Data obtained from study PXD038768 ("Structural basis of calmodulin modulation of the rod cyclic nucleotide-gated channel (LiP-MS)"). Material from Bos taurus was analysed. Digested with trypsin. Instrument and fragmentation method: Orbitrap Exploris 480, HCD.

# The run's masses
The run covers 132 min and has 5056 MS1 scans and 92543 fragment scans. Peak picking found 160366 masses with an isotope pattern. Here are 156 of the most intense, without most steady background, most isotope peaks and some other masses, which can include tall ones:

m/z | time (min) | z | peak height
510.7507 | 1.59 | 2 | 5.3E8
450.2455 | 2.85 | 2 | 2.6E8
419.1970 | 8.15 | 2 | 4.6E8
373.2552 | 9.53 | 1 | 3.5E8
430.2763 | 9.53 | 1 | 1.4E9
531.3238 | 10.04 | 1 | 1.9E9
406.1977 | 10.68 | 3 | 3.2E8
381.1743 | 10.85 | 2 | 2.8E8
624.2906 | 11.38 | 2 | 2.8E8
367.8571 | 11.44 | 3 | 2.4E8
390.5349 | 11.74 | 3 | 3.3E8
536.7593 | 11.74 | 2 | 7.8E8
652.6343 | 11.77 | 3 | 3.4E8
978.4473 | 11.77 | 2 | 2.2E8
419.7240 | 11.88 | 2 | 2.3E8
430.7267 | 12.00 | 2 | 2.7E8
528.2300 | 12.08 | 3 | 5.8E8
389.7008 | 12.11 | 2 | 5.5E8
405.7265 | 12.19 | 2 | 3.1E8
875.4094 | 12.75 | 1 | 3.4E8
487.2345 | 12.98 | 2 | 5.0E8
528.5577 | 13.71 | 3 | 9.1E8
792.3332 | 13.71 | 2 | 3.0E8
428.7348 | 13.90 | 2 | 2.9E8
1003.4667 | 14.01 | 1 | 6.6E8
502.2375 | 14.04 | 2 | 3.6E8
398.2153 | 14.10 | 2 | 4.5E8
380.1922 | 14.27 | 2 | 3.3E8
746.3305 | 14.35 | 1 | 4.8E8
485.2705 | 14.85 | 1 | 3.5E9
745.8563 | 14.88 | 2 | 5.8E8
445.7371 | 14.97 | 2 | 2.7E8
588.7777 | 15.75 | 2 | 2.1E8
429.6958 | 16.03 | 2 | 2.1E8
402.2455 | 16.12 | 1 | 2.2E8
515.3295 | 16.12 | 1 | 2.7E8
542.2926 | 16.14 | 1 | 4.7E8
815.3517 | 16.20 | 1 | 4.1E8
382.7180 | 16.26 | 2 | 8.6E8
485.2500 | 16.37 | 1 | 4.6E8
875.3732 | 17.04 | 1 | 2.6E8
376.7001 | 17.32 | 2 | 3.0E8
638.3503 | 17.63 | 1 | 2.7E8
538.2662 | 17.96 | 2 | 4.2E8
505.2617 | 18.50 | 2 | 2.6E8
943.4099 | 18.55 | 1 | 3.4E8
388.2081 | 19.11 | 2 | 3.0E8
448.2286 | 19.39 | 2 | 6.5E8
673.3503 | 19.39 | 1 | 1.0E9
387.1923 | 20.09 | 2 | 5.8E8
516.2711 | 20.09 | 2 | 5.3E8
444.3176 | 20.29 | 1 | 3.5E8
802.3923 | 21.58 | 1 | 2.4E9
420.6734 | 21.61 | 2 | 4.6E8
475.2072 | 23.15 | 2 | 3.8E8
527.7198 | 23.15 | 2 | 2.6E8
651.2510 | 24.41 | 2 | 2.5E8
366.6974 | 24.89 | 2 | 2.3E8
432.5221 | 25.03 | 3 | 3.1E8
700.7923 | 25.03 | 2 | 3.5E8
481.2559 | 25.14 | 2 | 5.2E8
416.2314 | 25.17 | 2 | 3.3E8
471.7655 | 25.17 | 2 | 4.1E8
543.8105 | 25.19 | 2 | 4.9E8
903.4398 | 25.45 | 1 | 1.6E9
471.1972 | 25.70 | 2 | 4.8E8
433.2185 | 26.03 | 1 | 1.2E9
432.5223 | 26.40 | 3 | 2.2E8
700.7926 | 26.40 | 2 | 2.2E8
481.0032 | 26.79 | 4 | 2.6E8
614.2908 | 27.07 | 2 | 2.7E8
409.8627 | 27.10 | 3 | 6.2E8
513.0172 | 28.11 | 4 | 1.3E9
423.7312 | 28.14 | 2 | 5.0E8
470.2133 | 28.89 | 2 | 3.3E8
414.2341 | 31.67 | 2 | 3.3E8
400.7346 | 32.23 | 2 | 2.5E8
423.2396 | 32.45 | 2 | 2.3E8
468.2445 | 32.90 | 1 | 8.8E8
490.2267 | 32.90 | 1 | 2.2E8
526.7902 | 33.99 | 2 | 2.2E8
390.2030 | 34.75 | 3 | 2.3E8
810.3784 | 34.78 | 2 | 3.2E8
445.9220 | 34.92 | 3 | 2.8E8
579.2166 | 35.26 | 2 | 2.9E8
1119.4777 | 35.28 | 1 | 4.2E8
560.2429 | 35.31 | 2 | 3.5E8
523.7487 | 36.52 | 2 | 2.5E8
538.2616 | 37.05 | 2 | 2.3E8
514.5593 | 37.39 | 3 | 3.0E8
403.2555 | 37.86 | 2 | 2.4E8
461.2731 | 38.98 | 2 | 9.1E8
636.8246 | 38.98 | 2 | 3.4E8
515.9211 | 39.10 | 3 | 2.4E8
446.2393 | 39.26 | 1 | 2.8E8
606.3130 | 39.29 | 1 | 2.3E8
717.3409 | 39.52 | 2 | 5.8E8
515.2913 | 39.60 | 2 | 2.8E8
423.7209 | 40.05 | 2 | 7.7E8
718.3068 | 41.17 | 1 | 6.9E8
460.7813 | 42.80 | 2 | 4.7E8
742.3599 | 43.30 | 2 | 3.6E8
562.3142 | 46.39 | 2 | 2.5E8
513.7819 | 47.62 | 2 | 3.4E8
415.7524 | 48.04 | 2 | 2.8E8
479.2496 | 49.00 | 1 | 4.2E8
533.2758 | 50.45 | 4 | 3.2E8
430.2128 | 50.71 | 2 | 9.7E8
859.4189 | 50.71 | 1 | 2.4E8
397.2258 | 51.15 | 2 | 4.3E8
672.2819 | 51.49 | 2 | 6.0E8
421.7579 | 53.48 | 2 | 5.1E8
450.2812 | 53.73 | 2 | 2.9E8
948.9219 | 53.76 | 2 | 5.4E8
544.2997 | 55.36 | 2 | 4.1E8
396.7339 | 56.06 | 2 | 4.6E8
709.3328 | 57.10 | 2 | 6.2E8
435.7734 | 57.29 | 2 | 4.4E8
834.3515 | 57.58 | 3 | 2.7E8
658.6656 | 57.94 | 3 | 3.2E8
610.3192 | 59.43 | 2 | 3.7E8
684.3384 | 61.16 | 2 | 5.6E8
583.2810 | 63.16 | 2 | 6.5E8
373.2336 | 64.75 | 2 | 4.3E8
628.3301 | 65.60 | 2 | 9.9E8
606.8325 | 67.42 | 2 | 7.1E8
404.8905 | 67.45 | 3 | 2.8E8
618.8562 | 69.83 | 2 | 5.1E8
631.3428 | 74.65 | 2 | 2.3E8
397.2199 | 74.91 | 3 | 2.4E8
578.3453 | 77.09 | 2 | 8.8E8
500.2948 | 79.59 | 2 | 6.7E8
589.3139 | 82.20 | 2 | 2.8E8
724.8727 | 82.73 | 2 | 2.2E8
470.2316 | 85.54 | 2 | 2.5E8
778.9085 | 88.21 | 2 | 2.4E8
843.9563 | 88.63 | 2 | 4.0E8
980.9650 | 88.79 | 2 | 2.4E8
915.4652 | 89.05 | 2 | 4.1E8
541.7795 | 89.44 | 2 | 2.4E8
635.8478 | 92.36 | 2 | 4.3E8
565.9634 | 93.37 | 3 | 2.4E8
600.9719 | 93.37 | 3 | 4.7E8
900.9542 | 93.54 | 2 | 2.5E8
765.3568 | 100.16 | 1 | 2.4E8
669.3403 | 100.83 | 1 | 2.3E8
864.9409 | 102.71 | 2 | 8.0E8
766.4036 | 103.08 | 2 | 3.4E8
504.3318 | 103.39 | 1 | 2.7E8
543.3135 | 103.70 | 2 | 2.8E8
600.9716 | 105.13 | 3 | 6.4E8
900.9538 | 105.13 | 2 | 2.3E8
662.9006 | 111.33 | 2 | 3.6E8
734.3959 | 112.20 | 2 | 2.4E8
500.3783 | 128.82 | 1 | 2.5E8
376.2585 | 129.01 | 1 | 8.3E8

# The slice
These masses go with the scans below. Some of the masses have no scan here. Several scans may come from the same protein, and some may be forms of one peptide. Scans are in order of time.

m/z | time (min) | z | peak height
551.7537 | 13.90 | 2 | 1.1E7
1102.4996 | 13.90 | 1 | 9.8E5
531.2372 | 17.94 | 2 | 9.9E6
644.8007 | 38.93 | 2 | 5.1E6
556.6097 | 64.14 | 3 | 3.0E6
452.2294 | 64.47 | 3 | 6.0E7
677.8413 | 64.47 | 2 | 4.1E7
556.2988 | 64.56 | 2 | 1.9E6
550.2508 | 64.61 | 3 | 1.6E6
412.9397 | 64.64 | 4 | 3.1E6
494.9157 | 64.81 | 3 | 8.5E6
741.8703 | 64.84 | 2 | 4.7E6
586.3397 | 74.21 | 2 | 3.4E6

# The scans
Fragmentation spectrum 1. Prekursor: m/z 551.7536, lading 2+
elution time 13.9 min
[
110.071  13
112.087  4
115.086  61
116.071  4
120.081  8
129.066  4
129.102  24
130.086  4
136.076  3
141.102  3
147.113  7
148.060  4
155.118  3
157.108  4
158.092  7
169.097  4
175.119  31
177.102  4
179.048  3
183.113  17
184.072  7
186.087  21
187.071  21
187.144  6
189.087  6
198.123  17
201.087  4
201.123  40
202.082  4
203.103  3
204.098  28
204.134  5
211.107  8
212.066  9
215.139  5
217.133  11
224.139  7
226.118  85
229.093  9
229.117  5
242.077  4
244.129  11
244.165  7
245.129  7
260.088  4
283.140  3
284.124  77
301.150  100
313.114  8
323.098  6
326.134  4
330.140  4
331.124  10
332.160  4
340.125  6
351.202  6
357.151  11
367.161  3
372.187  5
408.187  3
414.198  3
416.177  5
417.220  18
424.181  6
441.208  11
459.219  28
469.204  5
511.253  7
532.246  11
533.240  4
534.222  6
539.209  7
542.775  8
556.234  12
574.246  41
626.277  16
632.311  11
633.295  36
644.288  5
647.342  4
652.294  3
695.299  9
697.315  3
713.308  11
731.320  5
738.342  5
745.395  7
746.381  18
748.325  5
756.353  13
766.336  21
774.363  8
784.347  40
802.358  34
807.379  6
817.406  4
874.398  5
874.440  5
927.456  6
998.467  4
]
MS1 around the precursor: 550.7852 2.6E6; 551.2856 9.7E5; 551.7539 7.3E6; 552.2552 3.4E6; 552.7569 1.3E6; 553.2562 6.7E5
Likeliest peptide: EVDKGN[Deamidated]SAPQG (confident, 98%)
Protein: Retinal-specific phospholipid-transporting ATPase ABCA4 (ABCA4, F1MWM0)
Assignments: 141.102 is internal AP-CO, 169.097 is internal AP, 186.087 is y2-H2O, 187.071 is y2-NH3, 198.123 is internal PQ-CO, 201.123 is a2, 204.098 is y2, 211.107 is b2-H2O, 226.118 is internal PQ, 229.117 is b2, 242.077 is internal GN[Deamidated]S-H2O, 244.129 is internal DK, 260.088 is internal GN[Deamidated]S, 283.140 is y3-H2O, 284.124 is y3-NH3, 301.150 is y3, 326.134 is b3-H2O, 331.124 is internal GN[Deamidated]SA, 372.187 is y4, 416.177 is internal DKGN[Deamidated], 441.208 is y5-H2O, 459.219 is y5, 511.253 is b5-H2O, 556.234 is y6-H2O, 574.246 is y6, 626.277 is b6-H2O, 644.288 is b6, 713.308 is b7-H2O, 731.320 is b7, 774.363 is a8, 784.347 is b8-H2O, 802.358 is b8, 874.398 is y9

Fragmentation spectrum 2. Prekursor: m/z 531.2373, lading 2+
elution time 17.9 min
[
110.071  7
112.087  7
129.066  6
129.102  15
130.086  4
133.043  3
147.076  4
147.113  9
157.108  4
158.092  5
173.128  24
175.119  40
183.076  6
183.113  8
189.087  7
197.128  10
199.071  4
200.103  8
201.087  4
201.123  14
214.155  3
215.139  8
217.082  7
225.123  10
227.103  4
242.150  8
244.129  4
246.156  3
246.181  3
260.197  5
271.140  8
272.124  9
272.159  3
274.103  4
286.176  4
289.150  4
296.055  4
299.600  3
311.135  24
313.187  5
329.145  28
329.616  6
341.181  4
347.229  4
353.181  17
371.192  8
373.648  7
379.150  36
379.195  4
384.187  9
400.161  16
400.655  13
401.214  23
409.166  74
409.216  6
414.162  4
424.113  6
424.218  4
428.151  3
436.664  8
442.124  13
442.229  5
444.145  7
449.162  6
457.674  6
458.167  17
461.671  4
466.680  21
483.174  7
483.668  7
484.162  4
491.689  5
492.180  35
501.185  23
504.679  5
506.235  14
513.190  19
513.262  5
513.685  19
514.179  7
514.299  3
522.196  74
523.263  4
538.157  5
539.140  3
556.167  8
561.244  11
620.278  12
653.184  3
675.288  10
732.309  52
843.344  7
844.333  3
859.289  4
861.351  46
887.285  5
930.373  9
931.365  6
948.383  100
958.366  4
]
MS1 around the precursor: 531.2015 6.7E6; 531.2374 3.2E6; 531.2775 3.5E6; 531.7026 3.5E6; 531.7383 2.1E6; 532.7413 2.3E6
Likeliest peptide: ISEGNC[Carbamidomethyl]PER (confident, 99%)
Protein: Poly(rC)-binding protein 1 (PCBP1, Q5E9A3)
Assignments: 112.087 is imm(R-NH3), 133.043 is imm(C(cam)), 157.108 is y1-H2O, 158.092 is y1-NH3, 173.128 is a2, 175.119 is y1, 183.113 is b2-H2O, 201.123 is b2, 272.124 is y4-H2O 2+, 274.103 is internal SEG, 329.145 is y5-H2O 2+, 384.187 is y3-NH3, 401.214 is y3, 561.244 is y4, 675.288 is y5, 732.309 is y6, 843.344 is y7-H2O, 861.351 is y7, 930.373 is y8-H2O, 931.365 is y8-NH3, 948.383 is y8

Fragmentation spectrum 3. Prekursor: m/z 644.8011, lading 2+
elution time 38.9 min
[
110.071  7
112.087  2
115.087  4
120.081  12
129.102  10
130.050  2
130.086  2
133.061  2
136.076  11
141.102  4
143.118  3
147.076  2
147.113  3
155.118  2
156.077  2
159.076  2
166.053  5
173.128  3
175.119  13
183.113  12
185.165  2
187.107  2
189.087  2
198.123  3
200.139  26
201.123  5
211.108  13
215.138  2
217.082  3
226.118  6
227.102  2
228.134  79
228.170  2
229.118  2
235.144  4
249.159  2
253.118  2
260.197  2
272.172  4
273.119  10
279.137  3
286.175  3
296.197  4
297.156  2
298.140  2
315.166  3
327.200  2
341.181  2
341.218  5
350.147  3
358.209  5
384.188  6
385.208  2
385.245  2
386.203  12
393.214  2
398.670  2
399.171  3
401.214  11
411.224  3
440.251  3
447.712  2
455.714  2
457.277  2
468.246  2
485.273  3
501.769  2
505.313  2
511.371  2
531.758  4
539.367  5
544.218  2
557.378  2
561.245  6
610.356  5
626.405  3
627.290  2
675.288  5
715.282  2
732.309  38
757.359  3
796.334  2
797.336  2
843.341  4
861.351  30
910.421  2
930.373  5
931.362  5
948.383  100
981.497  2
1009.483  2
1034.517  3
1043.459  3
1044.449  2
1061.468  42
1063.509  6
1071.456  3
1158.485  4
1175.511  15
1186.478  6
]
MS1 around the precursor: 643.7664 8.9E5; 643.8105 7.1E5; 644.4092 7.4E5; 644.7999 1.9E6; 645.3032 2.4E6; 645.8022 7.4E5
Relative to scan 2, this peptide measures about 227.13 Da heavier. The peaks in common include scan 2's y1, y3, y4, y5, y6, y7 and y8.
Likeliest peptide: INISEGNC[Carbamidomethyl]PER (confident, 99%)
Protein: Poly(rC)-binding protein 1 (PCBP1, Q5E9A3)
Assignments: 112.087 is imm(R-NH3), 173.128 is internal IS-CO, 175.119 is y1, 183.113 is internal IS-H2O, 189.087 is internal SE-CO, 200.139 is a2, 201.123 is internal IS, 211.108 is b2-NH3, 217.082 is internal SE, 227.102 is internal PE, 228.134 is b2, 297.156 is internal NIS-H2O, 315.166 is internal NIS, 341.218 is b3, 384.188 is y3-NH3, 401.214 is y3, 411.224 is b4-NH3, 544.218 is y4-NH3, 561.245 is y4, 675.288 is y5, 715.282 is y6-NH3, 732.309 is y6, 843.341 is y7-H2O, 861.351 is y7, 930.373 is y8-H2O, 931.362 is y8-NH3, 948.383 is y8, 1043.459 is y9-H2O, 1044.449 is y9-NH3, 1061.468 is y9, 1158.485 is y10-NH3, 1175.511 is y10

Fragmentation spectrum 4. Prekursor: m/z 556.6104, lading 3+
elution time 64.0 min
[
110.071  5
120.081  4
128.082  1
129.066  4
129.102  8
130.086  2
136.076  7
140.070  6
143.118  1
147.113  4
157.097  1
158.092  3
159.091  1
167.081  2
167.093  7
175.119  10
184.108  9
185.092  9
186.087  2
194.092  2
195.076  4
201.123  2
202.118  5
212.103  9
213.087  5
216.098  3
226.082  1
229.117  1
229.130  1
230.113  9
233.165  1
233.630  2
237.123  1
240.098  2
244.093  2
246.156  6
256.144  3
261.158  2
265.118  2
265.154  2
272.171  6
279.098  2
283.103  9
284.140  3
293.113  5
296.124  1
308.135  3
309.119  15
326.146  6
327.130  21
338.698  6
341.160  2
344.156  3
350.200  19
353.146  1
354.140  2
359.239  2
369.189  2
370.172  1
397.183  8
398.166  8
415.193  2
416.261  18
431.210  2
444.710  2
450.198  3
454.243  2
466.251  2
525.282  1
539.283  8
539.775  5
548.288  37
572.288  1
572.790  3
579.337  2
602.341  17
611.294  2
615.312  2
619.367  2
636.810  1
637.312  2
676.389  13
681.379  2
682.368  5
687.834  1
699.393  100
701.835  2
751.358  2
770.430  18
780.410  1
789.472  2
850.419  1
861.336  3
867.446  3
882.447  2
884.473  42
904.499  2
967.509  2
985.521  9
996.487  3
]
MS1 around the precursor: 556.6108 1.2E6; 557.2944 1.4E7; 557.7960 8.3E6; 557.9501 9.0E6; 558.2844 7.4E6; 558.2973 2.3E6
Likeliest peptide: QQNETYDLPLH[Carbamidomethyl]PR (tentative, 40%)
Protein: Retinal-specific phospholipid-transporting ATPase ABCA4 (ABCA4, F1MWM0), if the peptide is right
Assignments: 110.071 is imm(H), 136.076 is imm(Y), 158.092 is y1-NH3, 175.119 is y1, 229.130 is a2, 233.630 is y3 2+, 240.098 is b2-NH3, 272.171 is y2, 338.698 is y5 2+, 354.140 is b3-NH3, 466.251 is y3, 525.282 is y8-H2O 2+, 579.337 is y4, 676.389 is y5, 789.472 is y6, 861.336 is b7-H2O, 904.499 is y7

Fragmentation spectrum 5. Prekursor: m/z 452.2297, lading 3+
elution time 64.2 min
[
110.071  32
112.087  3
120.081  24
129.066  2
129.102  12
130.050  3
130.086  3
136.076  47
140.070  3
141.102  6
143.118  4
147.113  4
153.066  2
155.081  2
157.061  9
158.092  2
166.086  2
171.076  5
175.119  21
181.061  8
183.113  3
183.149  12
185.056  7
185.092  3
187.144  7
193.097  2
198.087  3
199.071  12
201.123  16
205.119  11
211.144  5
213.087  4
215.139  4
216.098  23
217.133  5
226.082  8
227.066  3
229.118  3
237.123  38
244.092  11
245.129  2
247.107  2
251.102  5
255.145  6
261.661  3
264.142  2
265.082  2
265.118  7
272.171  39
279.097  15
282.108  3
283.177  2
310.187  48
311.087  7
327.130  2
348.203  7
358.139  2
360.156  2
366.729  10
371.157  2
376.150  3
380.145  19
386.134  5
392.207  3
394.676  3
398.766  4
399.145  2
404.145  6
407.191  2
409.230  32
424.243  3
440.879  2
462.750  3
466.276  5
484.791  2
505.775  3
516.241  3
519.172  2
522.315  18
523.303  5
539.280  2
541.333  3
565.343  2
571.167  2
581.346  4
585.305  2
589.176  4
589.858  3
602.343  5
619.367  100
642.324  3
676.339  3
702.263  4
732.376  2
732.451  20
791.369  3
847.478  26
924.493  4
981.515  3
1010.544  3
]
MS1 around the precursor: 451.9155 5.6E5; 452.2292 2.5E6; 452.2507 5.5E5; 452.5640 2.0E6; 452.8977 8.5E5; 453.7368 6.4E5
Likeliest peptide: NETYDLPLHPR (confident, 99%)
Protein: Retinal-specific phospholipid-transporting ATPase ABCA4 (ABCA4, F1MWM0)
Assignments: 110.071 is imm(H), 112.087 is imm(R-NH3), 136.076 is imm(Y), 158.092 is y1-NH3, 175.119 is y1, 183.149 is internal LP-CO, 201.123 is internal DL-CO, 205.119 is y3 2+, 211.144 is internal LP, 216.098 is a2, 226.082 is b2-H2O, 227.066 is b2-NH3, 229.118 is internal DL, 237.123 is internal TY-CO, 244.092 is b2, 247.107 is internal TY-H2O, 251.102 is internal YD-CO, 255.145 is y2-NH3, 261.661 is y4 2+, 265.118 is internal TY, 272.171 is y2, 279.097 is internal YD, 310.187 is y5 2+, 327.130 is b3-H2O, 348.203 is internal PLH, 366.729 is y6 2+, 380.145 is internal TYD, 392.207 is y3-NH3, 409.230 is y3, 424.243 is y7 2+, 505.775 is y8 2+, 522.315 is y4, 602.343 is y5-NH3, 619.367 is y5, 732.451 is y6, 847.478 is y7, 1010.544 is y8

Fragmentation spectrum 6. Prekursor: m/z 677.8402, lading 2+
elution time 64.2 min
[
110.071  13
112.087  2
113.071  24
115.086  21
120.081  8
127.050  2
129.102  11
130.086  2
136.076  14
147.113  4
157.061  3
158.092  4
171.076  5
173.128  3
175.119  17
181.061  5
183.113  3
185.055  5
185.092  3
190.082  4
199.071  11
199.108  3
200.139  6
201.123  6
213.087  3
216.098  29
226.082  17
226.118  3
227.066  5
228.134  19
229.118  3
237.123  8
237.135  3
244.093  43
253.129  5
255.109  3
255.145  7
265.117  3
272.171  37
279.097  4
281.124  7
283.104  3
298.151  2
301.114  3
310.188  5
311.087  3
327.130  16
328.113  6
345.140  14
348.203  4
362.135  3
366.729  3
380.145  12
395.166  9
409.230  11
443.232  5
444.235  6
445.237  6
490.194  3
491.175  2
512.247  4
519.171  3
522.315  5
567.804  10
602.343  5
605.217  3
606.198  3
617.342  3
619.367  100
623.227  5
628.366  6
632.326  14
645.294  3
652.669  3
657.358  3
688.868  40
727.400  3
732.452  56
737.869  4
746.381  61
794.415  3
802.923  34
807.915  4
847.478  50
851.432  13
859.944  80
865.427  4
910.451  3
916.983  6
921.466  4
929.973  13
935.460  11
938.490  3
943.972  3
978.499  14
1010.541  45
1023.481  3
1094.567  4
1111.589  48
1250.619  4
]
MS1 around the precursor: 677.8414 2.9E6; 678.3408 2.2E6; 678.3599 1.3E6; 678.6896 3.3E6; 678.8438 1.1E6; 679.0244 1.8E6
The same neutral mass as scan 5, in a different charge state and at about the same time. The peaks in common include that scan's y3, y4, y5, y5 2+, y6, y6 2+, y7 and y8.
Likeliest peptide: NETYDLPLHPR (confident, 99%)
Protein: Retinal-specific phospholipid-transporting ATPase ABCA4 (ABCA4, F1MWM0)
Assignments: 110.071 is imm(H), 112.087 is imm(R-NH3), 136.076 is imm(Y), 158.092 is y1-NH3, 175.119 is y1, 201.123 is internal DL-CO, 216.098 is a2, 226.082 is b2-H2O, 227.066 is b2-NH3, 229.118 is internal DL, 237.123 is internal TY-CO, 244.093 is b2, 255.145 is y2-NH3, 265.117 is internal TY, 272.171 is y2, 279.097 is internal YD, 310.188 is y5 2+, 327.130 is b3-H2O, 328.113 is b3-NH3, 345.140 is b3, 348.203 is internal PLH, 362.135 is internal TYD-H2O, 366.729 is y6 2+, 380.145 is internal TYD, 409.230 is y3, 490.194 is b4-H2O, 491.175 is b4-NH3, 522.315 is y4, 602.343 is y5-NH3, 605.217 is b5-H2O, 606.198 is b5-NH3, 619.367 is y5, 623.227 is b5, 732.452 is y6, 847.478 is y7, 1010.541 is y8, 1094.567 is y9-NH3, 1111.589 is y9

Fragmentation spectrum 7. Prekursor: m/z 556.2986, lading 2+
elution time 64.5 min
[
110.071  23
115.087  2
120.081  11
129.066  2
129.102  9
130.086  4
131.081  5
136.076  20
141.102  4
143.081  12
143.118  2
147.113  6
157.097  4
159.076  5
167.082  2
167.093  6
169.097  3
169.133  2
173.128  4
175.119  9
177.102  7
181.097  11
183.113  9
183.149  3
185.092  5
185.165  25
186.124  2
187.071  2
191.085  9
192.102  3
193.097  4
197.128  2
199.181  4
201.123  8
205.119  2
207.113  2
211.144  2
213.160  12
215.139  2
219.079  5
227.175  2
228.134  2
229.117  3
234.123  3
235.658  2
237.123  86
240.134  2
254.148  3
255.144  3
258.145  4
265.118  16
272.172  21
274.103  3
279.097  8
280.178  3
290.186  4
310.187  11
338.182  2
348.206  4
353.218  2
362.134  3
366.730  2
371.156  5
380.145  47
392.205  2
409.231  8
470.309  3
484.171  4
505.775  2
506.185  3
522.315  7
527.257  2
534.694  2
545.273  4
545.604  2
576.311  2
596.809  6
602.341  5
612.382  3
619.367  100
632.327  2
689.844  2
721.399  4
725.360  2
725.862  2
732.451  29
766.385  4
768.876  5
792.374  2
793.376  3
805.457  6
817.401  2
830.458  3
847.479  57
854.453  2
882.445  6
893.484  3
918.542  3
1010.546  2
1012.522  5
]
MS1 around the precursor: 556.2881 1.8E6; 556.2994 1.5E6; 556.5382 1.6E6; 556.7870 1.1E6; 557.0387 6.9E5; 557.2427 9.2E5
Against scan 6, the neutral mass is about 243.08 Da lighter. Shared peaks include that scan's y3, y4, y5, y5 2+, y6, y6 2+, y7 and y8. Moved by the same mass: scan 6's b5 to 380.145 (b3 here).
Likeliest peptide: TYDLPLHPR (confident, 99%)
Protein: Retinal-specific phospholipid-transporting ATPase ABCA4 (ABCA4, F1MWM0)
Assignments: 110.071 is imm(H), 136.076 is imm(Y), 175.119 is y1, 183.149 is internal LP-CO, 201.123 is internal DL-CO, 211.144 is internal LP, 229.117 is internal DL, 237.123 is a2, 255.144 is y2-NH3, 265.118 is b2, 272.172 is y2, 279.097 is internal YD, 310.187 is y5 2+, 348.206 is internal PLH, 362.134 is b3-H2O, 366.730 is y6 2+, 380.145 is b3, 392.205 is y3-NH3, 409.231 is y3, 505.775 is y8 2+, 522.315 is y4, 602.341 is y5-NH3, 619.367 is y5, 732.451 is y6, 830.458 is y7-NH3, 847.479 is y7, 1010.546 is y8

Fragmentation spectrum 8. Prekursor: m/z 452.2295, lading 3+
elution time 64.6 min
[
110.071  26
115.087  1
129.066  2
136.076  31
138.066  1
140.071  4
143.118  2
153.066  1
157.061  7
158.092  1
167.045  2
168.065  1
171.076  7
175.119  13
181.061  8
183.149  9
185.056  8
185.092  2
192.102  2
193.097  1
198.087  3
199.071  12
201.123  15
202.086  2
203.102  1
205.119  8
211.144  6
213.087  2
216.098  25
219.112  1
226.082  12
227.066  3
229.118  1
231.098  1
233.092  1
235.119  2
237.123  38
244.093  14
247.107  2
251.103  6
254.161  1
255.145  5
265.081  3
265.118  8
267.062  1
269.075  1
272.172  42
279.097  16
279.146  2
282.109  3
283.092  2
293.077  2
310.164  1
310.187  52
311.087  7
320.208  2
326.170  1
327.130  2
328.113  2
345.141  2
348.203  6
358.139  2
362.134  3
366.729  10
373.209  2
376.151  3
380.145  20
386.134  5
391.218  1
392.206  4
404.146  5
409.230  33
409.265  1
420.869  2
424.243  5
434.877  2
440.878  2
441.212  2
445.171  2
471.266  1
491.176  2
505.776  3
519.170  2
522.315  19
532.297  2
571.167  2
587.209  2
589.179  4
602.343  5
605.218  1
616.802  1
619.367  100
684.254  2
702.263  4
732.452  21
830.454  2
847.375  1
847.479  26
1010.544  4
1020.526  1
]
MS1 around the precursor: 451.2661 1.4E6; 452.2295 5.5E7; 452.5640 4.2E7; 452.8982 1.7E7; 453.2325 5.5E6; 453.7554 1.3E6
Same precursor as scan 5 and at about the same time. The peaks in common include that scan's y5, y5 2+, y6, y6 2+, y7, y7 2+, y8 and y8 2+.
Likeliest peptide: NETYDLPLHPR (confident, 99%)
Protein: Retinal-specific phospholipid-transporting ATPase ABCA4 (ABCA4, F1MWM0)
Assignments: 110.071 is imm(H), 136.076 is imm(Y), 158.092 is y1-NH3, 175.119 is y1, 183.149 is internal LP-CO, 201.123 is internal DL-CO, 203.102 is internal ET-CO, 205.119 is y3 2+, 211.144 is internal LP, 213.087 is internal ET-H2O, 216.098 is a2, 226.082 is b2-H2O, 227.066 is b2-NH3, 229.118 is internal DL, 231.098 is internal ET, 235.119 is internal HP, 237.123 is internal TY-CO, 244.093 is b2, 247.107 is internal TY-H2O, 251.103 is internal YD-CO, 254.161 is y2-H2O, 255.145 is y2-NH3, 265.118 is internal TY, 272.172 is y2, 279.097 is internal YD, 310.187 is y5 2+, 326.170 is internal DLP, 327.130 is b3-H2O, 328.113 is b3-NH3, 345.141 is b3, 348.203 is internal PLH, 362.134 is internal TYD-H2O, 366.729 is y6 2+, 380.145 is internal TYD, 391.218 is y3-H2O, 392.206 is y3-NH3, 409.230 is y3, 424.243 is y7 2+, 491.176 is b4-NH3, 505.776 is y8 2+, 522.315 is y4, 602.343 is y5-NH3, 605.218 is b5-H2O, 619.367 is y5, 732.452 is y6, 830.454 is y7-NH3, 847.479 is y7, 1010.544 is y8

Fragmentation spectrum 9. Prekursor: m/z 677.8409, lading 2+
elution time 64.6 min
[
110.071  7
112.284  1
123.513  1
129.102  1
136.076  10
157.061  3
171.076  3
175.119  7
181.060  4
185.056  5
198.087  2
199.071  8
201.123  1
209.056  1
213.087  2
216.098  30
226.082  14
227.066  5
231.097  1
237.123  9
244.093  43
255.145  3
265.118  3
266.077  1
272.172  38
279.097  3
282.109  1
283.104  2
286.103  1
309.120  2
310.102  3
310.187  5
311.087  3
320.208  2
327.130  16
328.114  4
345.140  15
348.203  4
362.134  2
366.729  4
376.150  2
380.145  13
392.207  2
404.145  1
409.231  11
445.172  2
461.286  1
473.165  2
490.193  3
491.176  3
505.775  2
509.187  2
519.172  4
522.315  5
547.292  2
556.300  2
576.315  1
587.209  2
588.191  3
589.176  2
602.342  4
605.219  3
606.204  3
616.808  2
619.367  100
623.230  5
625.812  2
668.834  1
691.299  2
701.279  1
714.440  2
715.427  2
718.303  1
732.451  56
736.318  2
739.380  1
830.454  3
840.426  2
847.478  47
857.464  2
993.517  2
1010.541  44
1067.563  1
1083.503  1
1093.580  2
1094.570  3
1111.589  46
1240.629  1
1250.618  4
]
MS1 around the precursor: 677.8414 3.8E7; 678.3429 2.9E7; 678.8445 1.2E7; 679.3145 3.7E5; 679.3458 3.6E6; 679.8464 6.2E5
Same neutral mass as scan 5, at another charge and at about the same time. Shared peaks include scan 5's y4, y5, y5 2+, y6, y6 2+, y7, y8 and y8 2+.
Likeliest peptide: NETYDLPLHPR (confident, 99%)
Protein: Retinal-specific phospholipid-transporting ATPase ABCA4 (ABCA4, F1MWM0)
Assignments: 110.071 is imm(H), 136.076 is imm(Y), 175.119 is y1, 213.087 is internal ET-H2O, 216.098 is a2, 226.082 is b2-H2O, 227.066 is b2-NH3, 231.097 is internal ET, 237.123 is internal TY-CO, 244.093 is b2, 255.145 is y2-NH3, 265.118 is internal TY, 272.172 is y2, 279.097 is internal YD, 310.187 is y5 2+, 327.130 is b3-H2O, 328.114 is b3-NH3, 345.140 is b3, 348.203 is internal PLH, 362.134 is internal TYD-H2O, 366.729 is y6 2+, 380.145 is internal TYD, 392.207 is y3-NH3, 409.231 is y3, 461.286 is internal LPLH, 490.193 is b4-H2O, 491.176 is b4-NH3, 505.775 is y8 2+, 509.187 is internal ETYD, 522.315 is y4, 547.292 is y9-H2O 2+, 556.300 is y9 2+, 602.342 is y5-NH3, 605.219 is b5-H2O, 606.204 is b5-NH3, 619.367 is y5, 623.230 is b5, 668.834 is parent-H2O 2+, 715.427 is y6-NH3, 718.303 is b6-H2O, 732.451 is y6, 736.318 is b6, 830.454 is y7-NH3, 847.478 is y7, 993.517 is y8-NH3, 1010.541 is y8, 1083.503 is b9, 1093.580 is y9-H2O, 1094.570 is y9-NH3, 1111.589 is y9, 1240.629 is y10

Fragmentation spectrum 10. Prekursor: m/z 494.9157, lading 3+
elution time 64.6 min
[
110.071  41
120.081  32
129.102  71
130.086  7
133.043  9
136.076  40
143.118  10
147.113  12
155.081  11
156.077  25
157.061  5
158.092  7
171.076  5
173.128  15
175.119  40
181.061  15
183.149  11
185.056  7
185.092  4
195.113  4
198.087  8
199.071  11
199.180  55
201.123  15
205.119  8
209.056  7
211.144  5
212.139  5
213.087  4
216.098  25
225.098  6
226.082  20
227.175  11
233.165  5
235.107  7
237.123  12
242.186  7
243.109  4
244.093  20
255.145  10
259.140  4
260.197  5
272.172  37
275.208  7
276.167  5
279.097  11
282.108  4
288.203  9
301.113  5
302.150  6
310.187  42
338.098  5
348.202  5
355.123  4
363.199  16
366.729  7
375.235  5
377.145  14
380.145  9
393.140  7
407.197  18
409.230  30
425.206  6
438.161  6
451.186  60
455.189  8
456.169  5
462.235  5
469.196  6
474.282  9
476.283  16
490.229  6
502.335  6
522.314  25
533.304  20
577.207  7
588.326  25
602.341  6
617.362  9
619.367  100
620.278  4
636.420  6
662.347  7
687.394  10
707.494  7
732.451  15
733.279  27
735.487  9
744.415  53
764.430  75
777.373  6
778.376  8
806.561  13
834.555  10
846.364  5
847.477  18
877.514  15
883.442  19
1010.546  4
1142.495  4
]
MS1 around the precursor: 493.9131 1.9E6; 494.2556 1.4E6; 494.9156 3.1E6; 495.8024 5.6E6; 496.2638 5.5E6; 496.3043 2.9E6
Relative to scan 5, the neutral mass is about 128.06 Da heavier. Recurring here: that scan's y3 2+, y4, y5, y5 2+, y6, y6 2+, y7 and y8.
Likeliest peptide: QNETYDLPLHPR (confident, 99%)
Protein: Retinal-specific phospholipid-transporting ATPase ABCA4 (ABCA4, F1MWM0)
Assignments: 110.071 is imm(H), 136.076 is imm(Y), 158.092 is y1-NH3, 175.119 is y1, 205.119 is y3 2+, 225.098 is b2-H2O, 226.082 is b2-NH3, 243.109 is b2, 255.145 is y2-NH3, 272.172 is y2, 310.187 is y5 2+, 348.202 is internal PLH, 355.123 is b3-NH3, 366.729 is y6 2+, 380.145 is internal TYD, 409.230 is y3, 455.189 is b4-H2O, 456.169 is b4-NH3, 522.314 is y4, 602.341 is y5-NH3, 619.367 is y5, 732.451 is y6, 733.279 is b6-H2O, 846.364 is b7-H2O, 847.477 is y7, 1010.546 is y8

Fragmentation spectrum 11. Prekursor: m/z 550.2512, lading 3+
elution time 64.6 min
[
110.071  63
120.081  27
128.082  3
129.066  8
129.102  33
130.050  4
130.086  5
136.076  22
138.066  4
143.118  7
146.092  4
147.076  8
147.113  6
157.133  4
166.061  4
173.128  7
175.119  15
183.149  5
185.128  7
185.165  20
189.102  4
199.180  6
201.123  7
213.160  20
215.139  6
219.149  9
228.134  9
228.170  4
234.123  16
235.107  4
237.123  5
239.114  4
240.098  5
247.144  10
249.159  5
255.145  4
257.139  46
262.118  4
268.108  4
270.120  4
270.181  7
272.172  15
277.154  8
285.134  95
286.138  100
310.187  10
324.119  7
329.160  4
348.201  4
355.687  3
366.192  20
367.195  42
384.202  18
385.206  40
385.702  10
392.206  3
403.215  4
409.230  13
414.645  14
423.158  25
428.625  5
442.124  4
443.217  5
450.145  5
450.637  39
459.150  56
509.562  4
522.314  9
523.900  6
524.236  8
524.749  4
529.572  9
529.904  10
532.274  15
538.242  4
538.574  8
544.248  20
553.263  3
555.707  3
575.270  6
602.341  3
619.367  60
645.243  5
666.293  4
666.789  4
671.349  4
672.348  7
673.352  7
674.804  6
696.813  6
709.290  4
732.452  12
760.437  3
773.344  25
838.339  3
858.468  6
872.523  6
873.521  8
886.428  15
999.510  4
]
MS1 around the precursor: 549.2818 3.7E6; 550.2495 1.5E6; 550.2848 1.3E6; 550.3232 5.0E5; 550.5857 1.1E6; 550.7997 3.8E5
Relative to scan 10, this peptide measures about 166.01 Da heavier. The peaks in common include scan 10's y1, y2, y3, y4, y5, y5 2+ and y6.
Likeliest peptide: QQNETYDLPLHPR plus a calcium ion in place of two protons (+37.947 Da), site not determined (fairly confident, 90%)
Protein: Retinal-specific phospholipid-transporting ATPase ABCA4 (ABCA4, F1MWM0)
Assignments: 110.071 is imm(H), 136.076 is imm(Y), 175.119 is y1, 239.114 is b2-H2O, 240.098 is b2-NH3, 255.145 is y2-NH3, 272.172 is y2, 310.187 is y5 2+, 348.201 is internal PLH, 392.206 is y3-NH3, 409.230 is y3, 443.217 is y7 2+, 522.314 is y4, 524.749 is y8 2+, 544.248 is parent-H2O 3+, 575.270 is y9 2+, 602.341 is y5-NH3, 619.367 is y5, 696.813 is y11 2+, 732.452 is y6

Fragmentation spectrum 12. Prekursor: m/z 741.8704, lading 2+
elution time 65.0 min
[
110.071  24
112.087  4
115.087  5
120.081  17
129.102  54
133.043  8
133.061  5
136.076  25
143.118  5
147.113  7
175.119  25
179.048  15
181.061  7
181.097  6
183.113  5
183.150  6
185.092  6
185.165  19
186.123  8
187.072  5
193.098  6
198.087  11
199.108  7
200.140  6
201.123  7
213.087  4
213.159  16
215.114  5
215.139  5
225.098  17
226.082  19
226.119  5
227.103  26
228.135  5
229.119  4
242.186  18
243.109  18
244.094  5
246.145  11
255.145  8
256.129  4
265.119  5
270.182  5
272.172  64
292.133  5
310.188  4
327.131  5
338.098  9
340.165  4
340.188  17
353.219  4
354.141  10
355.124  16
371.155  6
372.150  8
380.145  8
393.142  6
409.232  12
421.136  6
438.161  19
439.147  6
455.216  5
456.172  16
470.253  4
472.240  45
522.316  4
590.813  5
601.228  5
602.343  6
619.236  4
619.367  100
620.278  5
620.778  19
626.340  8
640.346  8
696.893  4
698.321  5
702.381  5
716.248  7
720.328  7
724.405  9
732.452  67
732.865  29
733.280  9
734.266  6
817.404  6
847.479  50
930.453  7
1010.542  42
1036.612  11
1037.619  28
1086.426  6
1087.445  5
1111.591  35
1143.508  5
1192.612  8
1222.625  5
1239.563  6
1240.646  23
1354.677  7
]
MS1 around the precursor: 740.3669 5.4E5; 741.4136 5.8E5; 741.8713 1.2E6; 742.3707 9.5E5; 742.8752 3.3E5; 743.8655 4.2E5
Same neutral mass as scan 10, in a different charge state and at about the same time. Shared peaks include that scan's y1, y2, y3, y4, y5, y6, y7 and y8.
Likeliest peptide: QNETYDLPLHPR (confident, 99%)
Protein: Retinal-specific phospholipid-transporting ATPase ABCA4 (ABCA4, F1MWM0)
Assignments: 110.071 is imm(H), 112.087 is imm(R-NH3), 136.076 is imm(Y), 175.119 is y1, 201.123 is internal DL-CO, 215.114 is a2, 225.098 is b2-H2O, 226.082 is b2-NH3, 229.119 is internal DL, 243.109 is b2, 244.094 is internal NE, 255.145 is y2-NH3, 265.119 is internal TY, 272.172 is y2, 354.141 is b3-H2O, 355.124 is b3-NH3, 372.150 is b3, 380.145 is internal TYD, 409.232 is y3, 456.172 is b4-NH3, 522.316 is y4, 602.343 is y5-NH3, 619.236 is b5-NH3, 619.367 is y5, 732.452 is y6, 732.865 is parent-H2O 2+, 733.280 is b6-H2O, 734.266 is b6-NH3, 847.479 is y7, 1010.542 is y8, 1111.591 is y9, 1222.625 is y10-H2O, 1354.677 is y11

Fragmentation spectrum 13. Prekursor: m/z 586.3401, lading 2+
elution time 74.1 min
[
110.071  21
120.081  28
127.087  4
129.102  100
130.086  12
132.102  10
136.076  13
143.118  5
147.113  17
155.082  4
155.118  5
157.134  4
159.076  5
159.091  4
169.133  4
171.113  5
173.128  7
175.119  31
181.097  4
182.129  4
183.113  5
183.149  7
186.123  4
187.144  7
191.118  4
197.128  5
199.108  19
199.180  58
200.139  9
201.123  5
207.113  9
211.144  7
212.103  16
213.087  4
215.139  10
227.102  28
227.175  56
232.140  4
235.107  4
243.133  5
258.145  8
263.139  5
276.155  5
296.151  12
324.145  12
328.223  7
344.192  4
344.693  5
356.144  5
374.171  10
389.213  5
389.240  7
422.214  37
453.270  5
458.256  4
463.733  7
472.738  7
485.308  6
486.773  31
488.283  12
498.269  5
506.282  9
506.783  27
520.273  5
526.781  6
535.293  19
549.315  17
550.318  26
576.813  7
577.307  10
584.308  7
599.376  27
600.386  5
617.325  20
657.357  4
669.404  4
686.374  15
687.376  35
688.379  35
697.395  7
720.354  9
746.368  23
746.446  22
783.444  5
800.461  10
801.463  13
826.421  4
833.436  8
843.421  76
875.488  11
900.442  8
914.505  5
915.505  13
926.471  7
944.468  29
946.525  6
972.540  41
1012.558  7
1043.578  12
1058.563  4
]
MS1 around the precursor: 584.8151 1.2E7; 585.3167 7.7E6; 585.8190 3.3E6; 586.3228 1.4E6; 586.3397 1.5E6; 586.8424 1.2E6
Likeliest peptide: KAPEFPILEK (confident, 99%)
Protein: BBSome complex member BBS4 (BBS4, Q1JQ97)
Assignments: 120.081 is imm(F), 129.102 is y1-H2O, 130.086 is y1-NH3, 147.113 is y1, 182.129 is b2-H2O, 183.113 is b2-NH3, 200.139 is b2, 258.145 is y2-H2O, 276.155 is y2, 389.240 is y3, 486.773 is y8 2+, 599.376 is y5, 746.446 is y6, 783.444 is b7, 875.488 is y7, 972.540 is y8, 1043.578 is y9
Further peaks fit a co-eluting peptide: LLTPEEVVDR/2 at m/z 585.82, with 175.119 is y1, 227.175 is b2, 328.223 is b3, 389.213 is y3, 488.283 is y4, 617.325 is y5, 746.368 is y6, 843.421 is y7, 944.468 is y8

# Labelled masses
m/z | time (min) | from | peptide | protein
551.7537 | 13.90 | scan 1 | EVDKGN[Deamidated]SAPQG | ABCA4
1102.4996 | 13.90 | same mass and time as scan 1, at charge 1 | EVDKGN[Deamidated]SAPQG | ABCA4
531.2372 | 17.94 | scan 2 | ISEGNC[Carbamidomethyl]PER | PCBP1
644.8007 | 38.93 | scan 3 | INISEGNC[Carbamidomethyl]PER | PCBP1
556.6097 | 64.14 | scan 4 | QQNETYDLPLH[Carbamidomethyl]PR (only a guess) | ABCA4, if the peptide is right
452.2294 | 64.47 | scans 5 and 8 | NETYDLPLHPR | ABCA4
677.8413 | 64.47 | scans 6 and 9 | NETYDLPLHPR | ABCA4
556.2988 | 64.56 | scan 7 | TYDLPLHPR | ABCA4
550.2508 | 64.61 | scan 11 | QQNETYDLPLHPR and a calcium ion in place of two protons (+37.947 Da), position not fixed by the fragments | ABCA4
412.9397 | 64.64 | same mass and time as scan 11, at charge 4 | QQNETYDLPLHPR, carrying a calcium ion in place of two protons (+37.947 Da) at an undetermined site | ABCA4
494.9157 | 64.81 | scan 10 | QNETYDLPLHPR | ABCA4
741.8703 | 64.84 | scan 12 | QNETYDLPLHPR | ABCA4
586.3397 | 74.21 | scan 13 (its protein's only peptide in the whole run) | KAPEFPILEK | BBS4 (rests on one peptide)

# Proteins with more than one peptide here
- Scans 1, 5, 6, 7, 8, 9, 10, 11 and 12: 5 peptides of Retinal-specific phospholipid-transporting ATPase ABCA4 (ABCA4, F1MWM0). These scans cover residues 2249-2261 and 2271-2281 of its 2281 residues. Scan 4 may belong here too.
- Scans 2 and 3: 2 peptides of Poly(rC)-binding protein 1 (PCBP1, Q5E9A3). These scans cover residues 47-57 of its 356 residues.